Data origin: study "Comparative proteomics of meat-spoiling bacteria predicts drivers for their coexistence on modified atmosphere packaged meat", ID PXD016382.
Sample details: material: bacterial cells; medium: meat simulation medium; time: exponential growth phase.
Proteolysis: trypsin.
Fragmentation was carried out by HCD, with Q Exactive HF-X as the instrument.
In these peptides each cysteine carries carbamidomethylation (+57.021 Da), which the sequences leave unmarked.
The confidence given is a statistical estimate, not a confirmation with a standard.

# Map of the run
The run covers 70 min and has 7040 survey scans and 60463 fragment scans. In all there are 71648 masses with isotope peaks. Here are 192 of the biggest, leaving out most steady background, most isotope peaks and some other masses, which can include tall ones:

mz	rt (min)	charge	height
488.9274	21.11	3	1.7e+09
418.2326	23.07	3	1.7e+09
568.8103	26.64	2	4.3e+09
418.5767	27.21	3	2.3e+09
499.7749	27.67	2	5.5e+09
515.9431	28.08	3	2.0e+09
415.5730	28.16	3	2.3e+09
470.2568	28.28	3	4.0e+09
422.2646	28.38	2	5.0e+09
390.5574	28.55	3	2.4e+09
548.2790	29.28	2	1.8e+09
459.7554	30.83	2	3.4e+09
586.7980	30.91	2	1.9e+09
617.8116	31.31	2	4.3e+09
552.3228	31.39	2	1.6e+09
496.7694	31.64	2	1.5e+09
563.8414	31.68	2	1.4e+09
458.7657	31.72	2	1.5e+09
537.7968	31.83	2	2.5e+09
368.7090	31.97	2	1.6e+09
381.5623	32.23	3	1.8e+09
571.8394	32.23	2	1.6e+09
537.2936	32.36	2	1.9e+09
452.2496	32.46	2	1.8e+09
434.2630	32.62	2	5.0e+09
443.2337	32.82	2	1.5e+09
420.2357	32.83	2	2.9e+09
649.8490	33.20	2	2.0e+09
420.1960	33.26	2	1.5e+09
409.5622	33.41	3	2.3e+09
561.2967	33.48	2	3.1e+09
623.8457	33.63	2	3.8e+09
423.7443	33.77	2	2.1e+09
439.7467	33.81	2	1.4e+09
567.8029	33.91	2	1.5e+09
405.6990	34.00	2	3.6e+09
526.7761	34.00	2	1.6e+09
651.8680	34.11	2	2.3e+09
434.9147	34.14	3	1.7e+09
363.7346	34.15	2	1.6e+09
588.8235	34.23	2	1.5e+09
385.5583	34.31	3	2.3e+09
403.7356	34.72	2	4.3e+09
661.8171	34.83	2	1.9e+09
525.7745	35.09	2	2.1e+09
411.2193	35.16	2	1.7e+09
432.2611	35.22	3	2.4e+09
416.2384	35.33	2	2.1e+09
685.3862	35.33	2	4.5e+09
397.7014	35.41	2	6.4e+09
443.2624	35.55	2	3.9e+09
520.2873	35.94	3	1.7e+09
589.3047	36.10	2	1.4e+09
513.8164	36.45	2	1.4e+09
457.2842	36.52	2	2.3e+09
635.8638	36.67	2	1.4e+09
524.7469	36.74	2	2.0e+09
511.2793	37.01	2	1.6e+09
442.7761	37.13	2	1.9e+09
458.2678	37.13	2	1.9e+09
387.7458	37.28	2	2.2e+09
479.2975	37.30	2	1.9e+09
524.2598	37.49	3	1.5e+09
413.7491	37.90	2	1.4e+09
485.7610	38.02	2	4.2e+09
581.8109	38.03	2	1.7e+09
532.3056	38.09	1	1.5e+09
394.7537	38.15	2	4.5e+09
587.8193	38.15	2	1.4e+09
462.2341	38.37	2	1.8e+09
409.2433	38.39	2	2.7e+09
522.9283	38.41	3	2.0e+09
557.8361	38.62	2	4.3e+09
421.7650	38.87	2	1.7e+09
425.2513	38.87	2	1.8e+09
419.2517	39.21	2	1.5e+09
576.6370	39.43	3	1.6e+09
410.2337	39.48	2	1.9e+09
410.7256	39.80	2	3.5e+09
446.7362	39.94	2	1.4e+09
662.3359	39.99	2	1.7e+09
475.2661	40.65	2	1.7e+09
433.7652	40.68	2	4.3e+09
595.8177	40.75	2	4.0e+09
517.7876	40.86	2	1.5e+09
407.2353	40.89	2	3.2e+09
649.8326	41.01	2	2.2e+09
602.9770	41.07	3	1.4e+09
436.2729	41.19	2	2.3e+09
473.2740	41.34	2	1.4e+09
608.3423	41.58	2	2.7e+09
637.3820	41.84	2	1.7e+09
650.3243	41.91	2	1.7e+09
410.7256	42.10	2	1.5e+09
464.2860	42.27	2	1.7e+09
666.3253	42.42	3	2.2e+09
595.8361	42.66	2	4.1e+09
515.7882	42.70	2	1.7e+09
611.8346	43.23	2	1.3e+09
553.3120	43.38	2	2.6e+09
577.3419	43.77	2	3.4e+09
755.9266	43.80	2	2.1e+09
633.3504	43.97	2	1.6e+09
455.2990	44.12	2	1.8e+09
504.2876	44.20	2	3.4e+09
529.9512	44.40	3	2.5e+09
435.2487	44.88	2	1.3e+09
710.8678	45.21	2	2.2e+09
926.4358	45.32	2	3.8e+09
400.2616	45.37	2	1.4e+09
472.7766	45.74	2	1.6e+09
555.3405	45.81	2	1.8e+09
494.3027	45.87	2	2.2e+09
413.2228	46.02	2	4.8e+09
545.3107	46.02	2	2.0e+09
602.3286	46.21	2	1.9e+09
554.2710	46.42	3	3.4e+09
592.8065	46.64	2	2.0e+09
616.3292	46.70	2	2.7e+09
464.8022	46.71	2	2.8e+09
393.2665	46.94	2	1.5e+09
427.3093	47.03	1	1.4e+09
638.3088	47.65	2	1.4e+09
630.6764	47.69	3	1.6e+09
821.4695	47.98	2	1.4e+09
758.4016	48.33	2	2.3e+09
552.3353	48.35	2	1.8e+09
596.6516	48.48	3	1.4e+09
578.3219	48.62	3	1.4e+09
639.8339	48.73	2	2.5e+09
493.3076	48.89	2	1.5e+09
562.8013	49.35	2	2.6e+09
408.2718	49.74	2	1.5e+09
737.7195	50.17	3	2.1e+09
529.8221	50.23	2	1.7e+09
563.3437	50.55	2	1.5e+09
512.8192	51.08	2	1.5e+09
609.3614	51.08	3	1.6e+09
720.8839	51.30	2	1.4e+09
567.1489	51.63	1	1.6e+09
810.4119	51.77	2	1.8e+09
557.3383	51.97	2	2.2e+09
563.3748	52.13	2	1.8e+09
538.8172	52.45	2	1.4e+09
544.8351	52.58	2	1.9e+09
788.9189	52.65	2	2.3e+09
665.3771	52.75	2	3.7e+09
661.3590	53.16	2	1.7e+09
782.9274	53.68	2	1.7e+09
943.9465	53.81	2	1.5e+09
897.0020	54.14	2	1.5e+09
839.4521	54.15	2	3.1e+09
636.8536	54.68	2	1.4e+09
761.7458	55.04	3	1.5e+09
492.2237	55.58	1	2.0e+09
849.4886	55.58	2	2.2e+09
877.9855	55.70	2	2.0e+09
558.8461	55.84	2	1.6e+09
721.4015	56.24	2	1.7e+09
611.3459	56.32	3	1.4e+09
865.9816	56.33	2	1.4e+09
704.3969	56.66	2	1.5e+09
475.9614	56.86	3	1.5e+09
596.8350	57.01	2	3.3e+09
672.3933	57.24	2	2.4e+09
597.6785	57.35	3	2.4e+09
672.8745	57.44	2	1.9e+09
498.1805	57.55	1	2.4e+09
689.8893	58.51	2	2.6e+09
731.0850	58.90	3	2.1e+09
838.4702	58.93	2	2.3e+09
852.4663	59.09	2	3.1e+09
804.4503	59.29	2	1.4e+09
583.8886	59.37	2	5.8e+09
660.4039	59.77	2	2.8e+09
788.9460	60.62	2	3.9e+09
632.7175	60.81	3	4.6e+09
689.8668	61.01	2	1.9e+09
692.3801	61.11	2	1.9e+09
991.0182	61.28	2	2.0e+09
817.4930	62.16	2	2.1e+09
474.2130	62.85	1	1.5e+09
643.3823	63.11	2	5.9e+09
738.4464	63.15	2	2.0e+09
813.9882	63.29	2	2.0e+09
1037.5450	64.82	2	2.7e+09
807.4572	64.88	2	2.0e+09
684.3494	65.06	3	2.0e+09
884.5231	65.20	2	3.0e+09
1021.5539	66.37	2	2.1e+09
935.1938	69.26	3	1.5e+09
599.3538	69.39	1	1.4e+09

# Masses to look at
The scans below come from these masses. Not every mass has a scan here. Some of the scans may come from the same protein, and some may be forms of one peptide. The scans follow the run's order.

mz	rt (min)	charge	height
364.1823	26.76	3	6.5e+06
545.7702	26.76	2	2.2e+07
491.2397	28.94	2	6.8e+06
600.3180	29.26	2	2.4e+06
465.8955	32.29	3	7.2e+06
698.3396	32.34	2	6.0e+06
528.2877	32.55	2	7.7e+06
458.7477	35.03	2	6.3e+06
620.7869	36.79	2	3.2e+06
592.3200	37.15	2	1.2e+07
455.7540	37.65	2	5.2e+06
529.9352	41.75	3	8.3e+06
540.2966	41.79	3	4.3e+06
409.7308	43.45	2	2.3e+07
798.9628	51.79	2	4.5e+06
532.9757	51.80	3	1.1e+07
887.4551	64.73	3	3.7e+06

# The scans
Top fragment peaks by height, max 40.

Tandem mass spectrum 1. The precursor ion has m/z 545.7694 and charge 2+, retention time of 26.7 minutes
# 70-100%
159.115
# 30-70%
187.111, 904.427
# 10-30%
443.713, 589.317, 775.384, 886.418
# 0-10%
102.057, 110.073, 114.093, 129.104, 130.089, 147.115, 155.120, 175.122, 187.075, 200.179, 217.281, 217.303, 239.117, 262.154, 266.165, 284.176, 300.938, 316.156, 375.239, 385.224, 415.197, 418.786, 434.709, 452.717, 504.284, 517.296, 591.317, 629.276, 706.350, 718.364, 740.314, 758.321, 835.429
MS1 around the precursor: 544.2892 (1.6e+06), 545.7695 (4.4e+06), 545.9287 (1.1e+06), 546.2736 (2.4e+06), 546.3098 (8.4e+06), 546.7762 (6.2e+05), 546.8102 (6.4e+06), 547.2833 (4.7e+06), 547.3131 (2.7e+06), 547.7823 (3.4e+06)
Marked peaks: 147.115 -> y_1; 284.176 -> y_2; 385.224 -> y_3; 589.317 -> y_5; 718.364 -> y_6; 775.384 -> y_7; 904.427 -> y_8; 452.717 -> y_8(2+); 187.111 -> b_2; 316.156 -> b_3; 129.104 -> y_1-H2O; 130.089 -> y_1-NH3; 266.165 -> y_2-H2O; 886.418 -> y_8-H2O; 443.713 -> y_8-H2O(2+); 159.115 -> a_2; 187.075 -> internal EG; 239.117 -> internal TH; 102.057 -> immonium E; 110.073 -> immonium H
First choice: SVEGEGFTHK (99%)
Source protein: Efflux transporter (yxkD, A0A1D2KND6)

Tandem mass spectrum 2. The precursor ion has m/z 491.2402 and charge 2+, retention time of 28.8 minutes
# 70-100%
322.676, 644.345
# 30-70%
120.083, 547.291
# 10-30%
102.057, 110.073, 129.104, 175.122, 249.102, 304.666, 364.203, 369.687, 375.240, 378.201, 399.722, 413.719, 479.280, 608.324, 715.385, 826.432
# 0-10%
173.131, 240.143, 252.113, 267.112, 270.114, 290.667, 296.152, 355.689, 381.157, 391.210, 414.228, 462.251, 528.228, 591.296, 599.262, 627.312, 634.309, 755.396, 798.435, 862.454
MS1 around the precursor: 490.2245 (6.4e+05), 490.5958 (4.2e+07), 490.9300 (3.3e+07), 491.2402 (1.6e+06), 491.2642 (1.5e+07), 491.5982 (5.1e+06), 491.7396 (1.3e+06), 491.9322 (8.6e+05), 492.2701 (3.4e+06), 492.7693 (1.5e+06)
Marked peaks: 175.122 -> y_1; 634.309 -> y_5; 249.102 -> b_2; 110.073 -> immonium H
First choice: [Gln->pyro-Glu]-QHVEQMAR (90%)
Source protein: Thymidine kinase (tdk, A0A1D2LST0)

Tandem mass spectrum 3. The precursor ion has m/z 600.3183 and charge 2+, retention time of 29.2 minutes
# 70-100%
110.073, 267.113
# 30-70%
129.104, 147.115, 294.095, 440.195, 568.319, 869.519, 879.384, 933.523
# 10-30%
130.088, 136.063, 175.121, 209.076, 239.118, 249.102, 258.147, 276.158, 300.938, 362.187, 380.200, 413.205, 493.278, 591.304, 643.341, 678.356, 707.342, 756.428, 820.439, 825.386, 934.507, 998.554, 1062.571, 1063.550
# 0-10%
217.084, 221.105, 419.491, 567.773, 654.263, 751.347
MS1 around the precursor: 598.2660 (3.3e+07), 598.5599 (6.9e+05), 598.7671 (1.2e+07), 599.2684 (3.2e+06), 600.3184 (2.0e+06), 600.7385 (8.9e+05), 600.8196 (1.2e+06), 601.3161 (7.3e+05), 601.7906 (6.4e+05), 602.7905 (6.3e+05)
Marked peaks: 147.115 -> y_1; 276.158 -> y_2; 707.342 -> y_6; 820.439 -> y_7; 933.523 -> y_8; 1062.571 -> y_9; 267.113 -> b_2; 380.200 -> b_3; 493.278 -> b_4; 678.356 -> b_6; 825.386 -> b_7; 413.205 -> b_7(2+); 129.104 -> y_1-H2O; 130.088 -> y_1-NH3; 258.147 -> y_2-H2O; 869.519 -> y_8-CH4SO; 249.102 -> b_2-H2O; 362.187 -> b_3-H2O; 239.118 -> a_2; 568.319 -> prec-CH4SO(2+); 591.304 -> prec-H2O(2+); 110.073 -> immonium H
First choice: HEIIANM[Oxidation]VEK (99%)
Source protein: Efflux transporter (yxkD, A0A1D2KND6)

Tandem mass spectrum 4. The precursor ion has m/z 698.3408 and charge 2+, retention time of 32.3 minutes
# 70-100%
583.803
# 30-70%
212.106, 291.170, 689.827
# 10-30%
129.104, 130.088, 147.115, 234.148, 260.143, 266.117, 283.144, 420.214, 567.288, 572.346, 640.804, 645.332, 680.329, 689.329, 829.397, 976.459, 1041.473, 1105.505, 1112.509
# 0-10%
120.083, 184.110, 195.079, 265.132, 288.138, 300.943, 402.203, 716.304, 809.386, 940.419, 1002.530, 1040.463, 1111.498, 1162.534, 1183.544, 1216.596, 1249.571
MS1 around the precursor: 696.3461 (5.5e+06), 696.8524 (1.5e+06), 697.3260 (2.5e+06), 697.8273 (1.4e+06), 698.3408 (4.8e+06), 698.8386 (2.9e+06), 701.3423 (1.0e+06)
Marked peaks: 147.115 -> y_1; 234.148 -> y_2; 291.170 -> y_3; 420.214 -> y_4; 567.288 -> y_5; 583.803 -> y_10(2+); 716.304 -> b_6; 829.397 -> b_7; 976.459 -> b_8; 1105.505 -> b_9; 1162.534 -> b_10; 1249.571 -> b_11; 129.104 -> y_1-H2O; 130.088 -> y_1-NH3; 402.203 -> y_4-H2O; 689.329 -> prec-H2O(2+); 689.827 -> prec-NH3(2+); 120.083 -> immonium F
First choice: NDSRNELFEGSK (99%)
Source protein: Thymidine kinase (tdk, A0A1D2LST0)

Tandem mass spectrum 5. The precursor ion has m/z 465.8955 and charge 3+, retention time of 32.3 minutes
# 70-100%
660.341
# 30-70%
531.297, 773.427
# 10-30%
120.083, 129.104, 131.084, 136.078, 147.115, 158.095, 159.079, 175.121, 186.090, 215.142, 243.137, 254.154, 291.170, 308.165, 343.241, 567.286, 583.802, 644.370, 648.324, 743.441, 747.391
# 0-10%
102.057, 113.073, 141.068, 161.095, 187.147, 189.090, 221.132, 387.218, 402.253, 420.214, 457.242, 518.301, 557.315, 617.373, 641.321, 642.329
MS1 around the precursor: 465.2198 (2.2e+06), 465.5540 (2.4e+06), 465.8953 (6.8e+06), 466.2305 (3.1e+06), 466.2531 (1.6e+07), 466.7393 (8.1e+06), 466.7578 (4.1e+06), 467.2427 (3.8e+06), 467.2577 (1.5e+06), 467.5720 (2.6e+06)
Same neutral mass as scan 4, in a different charge state and at about the same time. The peaks in common include scan 4's y_1, y_3, y_4, y_5 and y_10(2+).
Marked peaks: 147.115 -> y_1; 291.170 -> y_3; 420.214 -> y_4; 567.286 -> y_5; 583.802 -> y_10(2+); 641.321 -> y_11(2+); 129.104 -> y_1-H2O; 102.057 -> immonium E; 120.083 -> immonium F
First choice: NDSRNELFEGSK (90%)
Source protein: Thymidine kinase (tdk, A0A1D2LST0)

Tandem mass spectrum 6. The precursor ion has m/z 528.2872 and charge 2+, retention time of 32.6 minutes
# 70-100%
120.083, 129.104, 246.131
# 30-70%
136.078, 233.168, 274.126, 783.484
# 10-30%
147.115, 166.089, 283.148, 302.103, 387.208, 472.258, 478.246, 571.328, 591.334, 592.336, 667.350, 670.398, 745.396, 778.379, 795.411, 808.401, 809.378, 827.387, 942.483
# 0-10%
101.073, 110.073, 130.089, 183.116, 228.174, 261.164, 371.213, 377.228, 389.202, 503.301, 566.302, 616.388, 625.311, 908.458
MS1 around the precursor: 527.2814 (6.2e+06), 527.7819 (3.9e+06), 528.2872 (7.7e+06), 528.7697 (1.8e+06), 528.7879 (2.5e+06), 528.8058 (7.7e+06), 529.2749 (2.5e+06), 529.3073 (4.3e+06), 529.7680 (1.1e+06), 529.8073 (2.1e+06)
Marked peaks: 147.115 -> y_1; 566.302 -> y_4; 667.350 -> y_5; 795.411 -> y_6; 942.483 -> y_7; 261.164 -> b_2; 129.104 -> y_1-H2O; 130.089 -> y_1-NH3; 778.379 -> y_6-NH3; 389.202 -> y_6-H2O(2+); 371.213 -> b_3-H2O; 472.258 -> b_4-H2O; 233.168 -> a_2; 101.073 -> immonium Q; 120.083 -> immonium F; 136.078 -> immonium Y
First choice: IFQTYQQK (99%)
Source protein: ATP-dependent RecD2 DNA helicase (recD2, A0A1D2LFR3)

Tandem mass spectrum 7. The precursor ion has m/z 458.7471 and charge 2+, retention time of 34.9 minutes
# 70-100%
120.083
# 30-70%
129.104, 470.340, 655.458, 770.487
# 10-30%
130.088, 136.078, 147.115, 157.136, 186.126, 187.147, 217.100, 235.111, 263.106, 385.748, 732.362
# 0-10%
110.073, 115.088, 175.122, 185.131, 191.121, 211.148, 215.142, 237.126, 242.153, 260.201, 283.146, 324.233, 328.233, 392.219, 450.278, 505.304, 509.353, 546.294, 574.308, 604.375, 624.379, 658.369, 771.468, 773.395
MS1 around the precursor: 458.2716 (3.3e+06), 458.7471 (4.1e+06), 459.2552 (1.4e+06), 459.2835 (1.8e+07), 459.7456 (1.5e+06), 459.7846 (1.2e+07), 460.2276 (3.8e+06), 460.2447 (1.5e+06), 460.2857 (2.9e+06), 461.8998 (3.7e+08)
Marked peaks: 175.122 -> y_1; 546.294 -> y_4; 732.362 -> y_6; 185.131 -> b_2; 242.153 -> b_3; 157.136 -> a_2
First choice: ALGELEER (90%)
Source protein: ATP-dependent RecD2 DNA helicase (recD2, A0A1D2LFR3)

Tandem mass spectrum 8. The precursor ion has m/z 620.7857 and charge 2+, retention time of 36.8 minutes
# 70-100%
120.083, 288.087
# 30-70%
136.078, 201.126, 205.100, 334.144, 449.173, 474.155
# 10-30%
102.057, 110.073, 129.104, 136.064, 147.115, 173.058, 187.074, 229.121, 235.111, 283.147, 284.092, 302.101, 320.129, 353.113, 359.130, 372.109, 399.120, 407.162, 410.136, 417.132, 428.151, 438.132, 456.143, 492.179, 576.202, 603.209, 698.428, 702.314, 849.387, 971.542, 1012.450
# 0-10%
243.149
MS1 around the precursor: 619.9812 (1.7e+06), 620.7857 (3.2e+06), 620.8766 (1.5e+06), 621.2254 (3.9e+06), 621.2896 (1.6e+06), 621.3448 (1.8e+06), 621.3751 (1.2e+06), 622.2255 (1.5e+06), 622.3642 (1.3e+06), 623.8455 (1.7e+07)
Marked peaks: 147.115 -> y_1; 702.314 -> y_6; 849.387 -> y_7; 1012.450 -> y_8; 229.121 -> b_2; 129.104 -> y_1-H2O; 201.126 -> a_2; 110.073 -> immonium H; 120.083 -> immonium F; 136.078 -> immonium Y
First choice: DIYFSDDTHK (90%)
Source protein: XRE family transcriptional regulator (CNY62_04590, A0A1D2L3C7)

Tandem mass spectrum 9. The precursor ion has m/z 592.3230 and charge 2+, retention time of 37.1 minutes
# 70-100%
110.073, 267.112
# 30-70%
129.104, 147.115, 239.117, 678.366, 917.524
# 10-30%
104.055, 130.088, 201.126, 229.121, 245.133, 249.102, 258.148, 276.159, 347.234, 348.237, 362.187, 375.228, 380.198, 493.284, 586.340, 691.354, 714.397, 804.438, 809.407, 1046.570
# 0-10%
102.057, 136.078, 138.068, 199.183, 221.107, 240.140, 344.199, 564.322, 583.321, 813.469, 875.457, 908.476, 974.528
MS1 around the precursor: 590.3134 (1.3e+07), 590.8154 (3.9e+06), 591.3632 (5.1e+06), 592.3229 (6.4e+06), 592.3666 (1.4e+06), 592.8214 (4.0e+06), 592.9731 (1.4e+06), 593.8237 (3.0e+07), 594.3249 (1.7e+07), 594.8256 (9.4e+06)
Against scan 3, this peptide measures about 15.99 Da lighter. Shared peaks include scan 3's b_2, b_3, b_4, b_6, y_1 and y_2. Moved by the same mass: that scan's b_7 to 809.407, y_6 to 691.354, y_7 to 804.438, y_8 to 917.524, y_9 to 1046.570.
Marked peaks: 147.115 -> y_1; 276.159 -> y_2; 375.228 -> y_3; 691.354 -> y_6; 804.438 -> y_7; 917.524 -> y_8; 1046.570 -> y_9; 267.112 -> b_2; 380.198 -> b_3; 493.284 -> b_4; 564.322 -> b_5; 678.366 -> b_6; 809.407 -> b_7; 908.476 -> b_8; 129.104 -> y_1-H2O; 130.088 -> y_1-NH3; 258.148 -> y_2-H2O; 249.102 -> b_2-H2O; 362.187 -> b_3-H2O; 239.117 -> a_2; 201.126 -> internal VE-CO; 229.121 -> internal VE; 102.057 -> immonium E; 104.055 -> immonium M; 110.073 -> immonium H
First choice: HEIIANMVEK (90%)
Source protein: Efflux transporter (yxkD, A0A1D2KND6)

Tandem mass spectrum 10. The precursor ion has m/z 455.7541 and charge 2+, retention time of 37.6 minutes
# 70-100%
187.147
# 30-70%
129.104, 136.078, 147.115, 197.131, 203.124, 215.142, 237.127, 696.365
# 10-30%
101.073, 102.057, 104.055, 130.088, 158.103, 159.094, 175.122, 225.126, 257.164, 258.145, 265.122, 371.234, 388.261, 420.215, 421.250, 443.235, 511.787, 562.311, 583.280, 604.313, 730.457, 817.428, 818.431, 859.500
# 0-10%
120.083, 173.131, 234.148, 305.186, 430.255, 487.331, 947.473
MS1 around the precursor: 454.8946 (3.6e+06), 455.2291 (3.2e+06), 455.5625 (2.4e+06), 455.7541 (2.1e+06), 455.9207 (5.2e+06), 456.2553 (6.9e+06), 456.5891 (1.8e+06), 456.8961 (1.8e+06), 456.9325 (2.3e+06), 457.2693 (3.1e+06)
Marked peaks: 147.115 -> y_1; 234.148 -> y_2; 305.186 -> y_3; 420.215 -> y_4; 583.280 -> y_5; 696.365 -> y_6; 215.142 -> b_2; 129.104 -> y_1-H2O; 130.088 -> y_1-NH3; 197.131 -> b_2-H2O; 187.147 -> a_2; 136.078 -> immonium Y
First choice: TLLYDASK (80%); else TILYDASK (20%)
Source protein: XRE family transcriptional regulator (CNY62_04590, A0A1D2L3C7)
Further peaks fit a co-eluting peptide: ELTYEDKVLQK [z=3] - 388.261 -> y_3; 487.331 -> y_4; 730.457 -> y_6; 859.500 -> y_7

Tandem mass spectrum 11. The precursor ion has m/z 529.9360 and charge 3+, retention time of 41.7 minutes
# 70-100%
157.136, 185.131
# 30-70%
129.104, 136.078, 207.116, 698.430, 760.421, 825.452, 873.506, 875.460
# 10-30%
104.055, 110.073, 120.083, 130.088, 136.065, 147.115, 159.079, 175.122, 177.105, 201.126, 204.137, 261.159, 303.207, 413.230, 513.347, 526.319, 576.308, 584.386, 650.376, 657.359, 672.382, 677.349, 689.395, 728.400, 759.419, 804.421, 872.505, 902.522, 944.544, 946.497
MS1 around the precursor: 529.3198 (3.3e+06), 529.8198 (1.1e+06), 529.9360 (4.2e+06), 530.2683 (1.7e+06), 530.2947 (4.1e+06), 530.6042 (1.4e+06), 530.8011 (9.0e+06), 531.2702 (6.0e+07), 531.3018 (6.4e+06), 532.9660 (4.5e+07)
Marked peaks: 175.122 -> y_1; 526.319 -> y_4; 657.359 -> y_5; 728.400 -> y_6; 825.452 -> y_7; 413.230 -> y_7(2+); 104.055 -> immonium M; 110.073 -> immonium H
First choice: MSESTNLPAMTIHR (85%)
Source protein: ATP-dependent RecD2 DNA helicase (recD2, A0A1D2LFR3)
Further peaks fit a co-eluting peptide: ASGFNAPIVGK [z=2] - 147.115 -> y_1; 159.079 -> b_2; 204.137 -> y_2; 303.207 -> y_3; 513.347 -> y_5; 584.386 -> y_6; 698.430 -> y_7; 902.522 -> y_9

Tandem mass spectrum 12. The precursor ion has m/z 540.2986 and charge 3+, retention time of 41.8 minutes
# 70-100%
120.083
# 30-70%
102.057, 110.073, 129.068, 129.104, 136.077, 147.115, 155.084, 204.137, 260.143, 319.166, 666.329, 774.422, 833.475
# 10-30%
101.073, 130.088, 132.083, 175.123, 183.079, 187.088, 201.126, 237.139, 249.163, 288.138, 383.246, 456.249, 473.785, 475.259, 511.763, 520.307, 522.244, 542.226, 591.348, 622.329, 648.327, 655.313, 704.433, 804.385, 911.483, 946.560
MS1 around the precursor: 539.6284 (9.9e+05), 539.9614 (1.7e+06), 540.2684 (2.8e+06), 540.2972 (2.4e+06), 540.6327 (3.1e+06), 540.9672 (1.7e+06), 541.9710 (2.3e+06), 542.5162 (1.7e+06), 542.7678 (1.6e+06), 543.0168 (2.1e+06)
Marked peaks: 147.115 -> y_1; 383.246 -> y_3; 520.307 -> y_4; 591.348 -> y_5; 704.433 -> y_6; 833.475 -> y_7; 946.560 -> y_8; 473.785 -> y_8(2+); 129.104 -> y_1-H2O; 130.088 -> y_1-NH3; 183.079 -> b_2-NH3; 542.226 -> b_6-H2O; 655.313 -> b_7-H2O; 101.073 -> a_1; 102.057 -> immonium E; 110.073 -> immonium H
First choice: QAEGSSIIELAHHVK (90%)
Source protein: ATP-dependent RecD2 DNA helicase (recD2, A0A1D2LFR3)

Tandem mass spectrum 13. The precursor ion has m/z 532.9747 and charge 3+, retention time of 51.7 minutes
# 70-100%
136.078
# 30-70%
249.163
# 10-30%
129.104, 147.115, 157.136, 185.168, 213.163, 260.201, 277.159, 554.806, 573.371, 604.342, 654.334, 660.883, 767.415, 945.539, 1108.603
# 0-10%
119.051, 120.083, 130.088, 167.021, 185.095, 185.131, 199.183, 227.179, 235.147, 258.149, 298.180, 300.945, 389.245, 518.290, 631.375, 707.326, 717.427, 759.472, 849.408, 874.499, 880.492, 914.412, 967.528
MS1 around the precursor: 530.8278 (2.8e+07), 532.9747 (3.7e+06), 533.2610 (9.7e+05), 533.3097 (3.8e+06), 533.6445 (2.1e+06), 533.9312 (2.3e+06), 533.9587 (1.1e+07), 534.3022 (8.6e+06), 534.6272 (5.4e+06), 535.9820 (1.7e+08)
Marked peaks: 147.115 -> y_1; 260.201 -> y_2; 389.245 -> y_3; 518.290 -> y_4; 631.375 -> y_5; 759.472 -> y_6; 874.499 -> y_7; 945.539 -> y_8; 1108.603 -> y_9; 554.806 -> y_9(2+); 604.342 -> y_10(2+); 660.883 -> y_11(2+); 717.427 -> y_12(2+); 277.159 -> b_2; 129.104 -> y_1-H2O; 130.088 -> y_1-NH3; 249.163 -> a_2; 185.168 -> internal LV-CO; 199.183 -> internal LL-CO; 213.163 -> internal LV; 227.179 -> internal LL; 136.078 -> immonium Y
First choice: YLLVYADKIEEIK (99%)
Source protein: Thymidine kinase (tdk, A0A1D2LST0)

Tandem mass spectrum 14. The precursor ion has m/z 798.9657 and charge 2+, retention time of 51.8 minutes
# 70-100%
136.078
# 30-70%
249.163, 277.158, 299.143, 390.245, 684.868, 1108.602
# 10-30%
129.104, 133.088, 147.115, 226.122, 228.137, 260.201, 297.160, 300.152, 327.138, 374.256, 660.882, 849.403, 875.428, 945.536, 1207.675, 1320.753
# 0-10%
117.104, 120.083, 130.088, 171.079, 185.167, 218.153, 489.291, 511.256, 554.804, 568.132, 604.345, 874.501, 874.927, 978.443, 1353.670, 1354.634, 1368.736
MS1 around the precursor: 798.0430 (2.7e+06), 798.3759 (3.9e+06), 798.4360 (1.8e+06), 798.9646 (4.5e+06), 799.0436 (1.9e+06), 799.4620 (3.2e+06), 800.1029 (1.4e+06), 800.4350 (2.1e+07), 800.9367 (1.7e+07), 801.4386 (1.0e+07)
Same neutral mass as scan 13, at another charge and at about the same time. Shared peaks include that scan's y_1, y_2, y_7, y_8, y_9, y_9(2+), y_10(2+) and y_11(2+).
Marked peaks: 147.115 -> y_1; 260.201 -> y_2; 874.501 -> y_7; 945.536 -> y_8; 1108.602 -> y_9; 554.804 -> y_9(2+); 1207.675 -> y_10; 604.345 -> y_10(2+); 1320.753 -> y_11; 660.882 -> y_11(2+); 277.158 -> b_2; 390.245 -> b_3; 129.104 -> y_1-H2O; 130.088 -> y_1-NH3; 249.163 -> a_2; 136.078 -> immonium Y
First choice: YLLVYADKIEEIK (90%)
Source protein: Thymidine kinase (tdk, A0A1D2LST0)

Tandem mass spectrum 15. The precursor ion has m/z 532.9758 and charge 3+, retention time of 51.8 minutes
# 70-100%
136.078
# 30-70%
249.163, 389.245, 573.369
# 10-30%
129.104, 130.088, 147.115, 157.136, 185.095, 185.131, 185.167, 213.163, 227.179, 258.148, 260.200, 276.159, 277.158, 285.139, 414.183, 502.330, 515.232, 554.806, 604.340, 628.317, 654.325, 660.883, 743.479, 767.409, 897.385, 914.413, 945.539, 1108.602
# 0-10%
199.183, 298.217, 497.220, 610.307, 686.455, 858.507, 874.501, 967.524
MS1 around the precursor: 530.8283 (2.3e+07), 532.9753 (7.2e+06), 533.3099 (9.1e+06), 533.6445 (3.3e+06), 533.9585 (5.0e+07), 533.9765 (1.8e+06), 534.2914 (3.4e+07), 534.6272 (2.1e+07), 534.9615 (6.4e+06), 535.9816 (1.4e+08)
Same precursor as scan 13 and at about the same time. Shared peaks include that scan's y_2, y_3, y_7, y_8, y_9, y_9(2+), y_10(2+) and y_11(2+).
Marked peaks: 147.115 -> y_1; 260.200 -> y_2; 389.245 -> y_3; 874.501 -> y_7; 945.539 -> y_8; 1108.602 -> y_9; 554.806 -> y_9(2+); 604.340 -> y_10(2+); 660.883 -> y_11(2+); 277.158 -> b_2; 129.104 -> y_1-H2O; 130.088 -> y_1-NH3; 249.163 -> a_2; 185.167 -> internal LV-CO; 199.183 -> internal LL-CO; 213.163 -> internal LV; 227.179 -> internal LL; 136.078 -> immonium Y
First choice: YLLVYADKIEEIK (99%)
Source protein: Thymidine kinase (tdk, A0A1D2LST0)
Further peaks fit a co-eluting peptide: FHETLNDGLAILEK [z=3] - 276.159 -> y_2; 285.139 -> b_2; 414.183 -> b_3; 502.330 -> y_4; 515.232 -> b_4; 573.369 -> y_5; 628.317 -> b_5; 686.455 -> y_6; 743.479 -> y_7; 858.507 -> y_8; 914.413 -> b_8

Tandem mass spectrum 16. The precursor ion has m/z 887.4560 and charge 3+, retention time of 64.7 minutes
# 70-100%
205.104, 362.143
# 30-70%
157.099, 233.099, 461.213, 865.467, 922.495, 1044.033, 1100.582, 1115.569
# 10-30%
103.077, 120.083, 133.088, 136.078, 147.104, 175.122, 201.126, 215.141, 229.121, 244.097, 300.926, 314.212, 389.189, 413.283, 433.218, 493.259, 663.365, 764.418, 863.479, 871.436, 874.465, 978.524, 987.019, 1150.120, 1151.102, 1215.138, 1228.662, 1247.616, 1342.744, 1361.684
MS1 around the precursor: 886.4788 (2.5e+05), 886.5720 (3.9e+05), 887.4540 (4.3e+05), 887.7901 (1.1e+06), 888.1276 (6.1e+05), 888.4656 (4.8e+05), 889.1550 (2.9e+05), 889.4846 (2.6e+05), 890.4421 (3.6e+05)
Marked peaks: 175.122 -> y_1; 493.259 -> y_4; 663.365 -> y_6; 764.418 -> y_7; 863.479 -> y_8; 978.524 -> y_9; 1115.569 -> y_10; 1228.662 -> y_11; 865.467 -> y_15(2+); 922.495 -> y_16(2+); 987.019 -> y_17(2+); 1044.033 -> y_18(2+); 1100.582 -> y_19(2+); 1150.120 -> y_20(2+); 233.099 -> b_2; 362.143 -> b_3; 461.213 -> b_4; 205.104 -> a_2; 433.218 -> a_4; 201.126 -> internal VT; 229.121 -> internal EV; 244.097 -> internal NE; 389.189 -> internal PYQ; 120.083 -> immonium F; 136.078 -> immonium Y
First choice: TMEVINENPYQLIHDVTGIGFNR (99%)
Source protein: ATP-dependent RecD2 DNA helicase (recD2, A0A1D2LFR3)

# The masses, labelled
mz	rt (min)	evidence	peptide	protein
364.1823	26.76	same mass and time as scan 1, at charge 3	SVEGEGFTHK	yxkD
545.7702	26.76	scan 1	SVEGEGFTHK	yxkD
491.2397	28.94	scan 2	[Gln->pyro-Glu]-QHVEQMAR	tdk
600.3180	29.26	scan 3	HEIIANM[Oxidation]VEK	yxkD
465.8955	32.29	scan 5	NDSRNELFEGSK	tdk
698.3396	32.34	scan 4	NDSRNELFEGSK	tdk
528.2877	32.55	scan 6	IFQTYQQK	recD2
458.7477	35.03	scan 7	ALGELEER	recD2
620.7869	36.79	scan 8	DIYFSDDTHK	XRE family transcriptional regulator (A0A1D2L3C7)
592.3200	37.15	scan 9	HEIIANMVEK	yxkD
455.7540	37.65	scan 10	TLLYDASK (I or L uncertain)	XRE family transcriptional regulator (A0A1D2L3C7)
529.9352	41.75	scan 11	MSESTNLPAMTIHR	recD2
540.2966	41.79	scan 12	QAEGSSIIELAHHVK	recD2
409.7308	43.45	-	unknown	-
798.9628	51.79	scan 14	YLLVYADKIEEIK	tdk
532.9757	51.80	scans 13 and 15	YLLVYADKIEEIK	tdk
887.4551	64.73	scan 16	TMEVINENPYQLIHDVTGIGFNR	recD2

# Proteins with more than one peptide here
- Scans 1, 3 and 9: 2 peptides of Efflux transporter (yxkD, A0A1D2KND6). These scans cover residues 204-213 and 268-277 of its 280 residues.
- Scans 2, 4, 5, 13, 14 and 15: 3 peptides of Thymidine kinase (tdk, A0A1D2LST0). These scans cover residues 93-100 and 116-140 of its 190 residues.
- Scans 6, 7, 11, 12 and 16: 5 peptides of ATP-dependent RecD2 DNA helicase (recD2, A0A1D2LFR3). These scans cover residues 182-212, 334-341, 418-431 and 518-532 of its 792 residues.
- Scans 8 and 10: 2 peptides of XRE family transcriptional regulator (CNY62_04590, A0A1D2L3C7). These scans cover residues 194-211 of its 229 residues.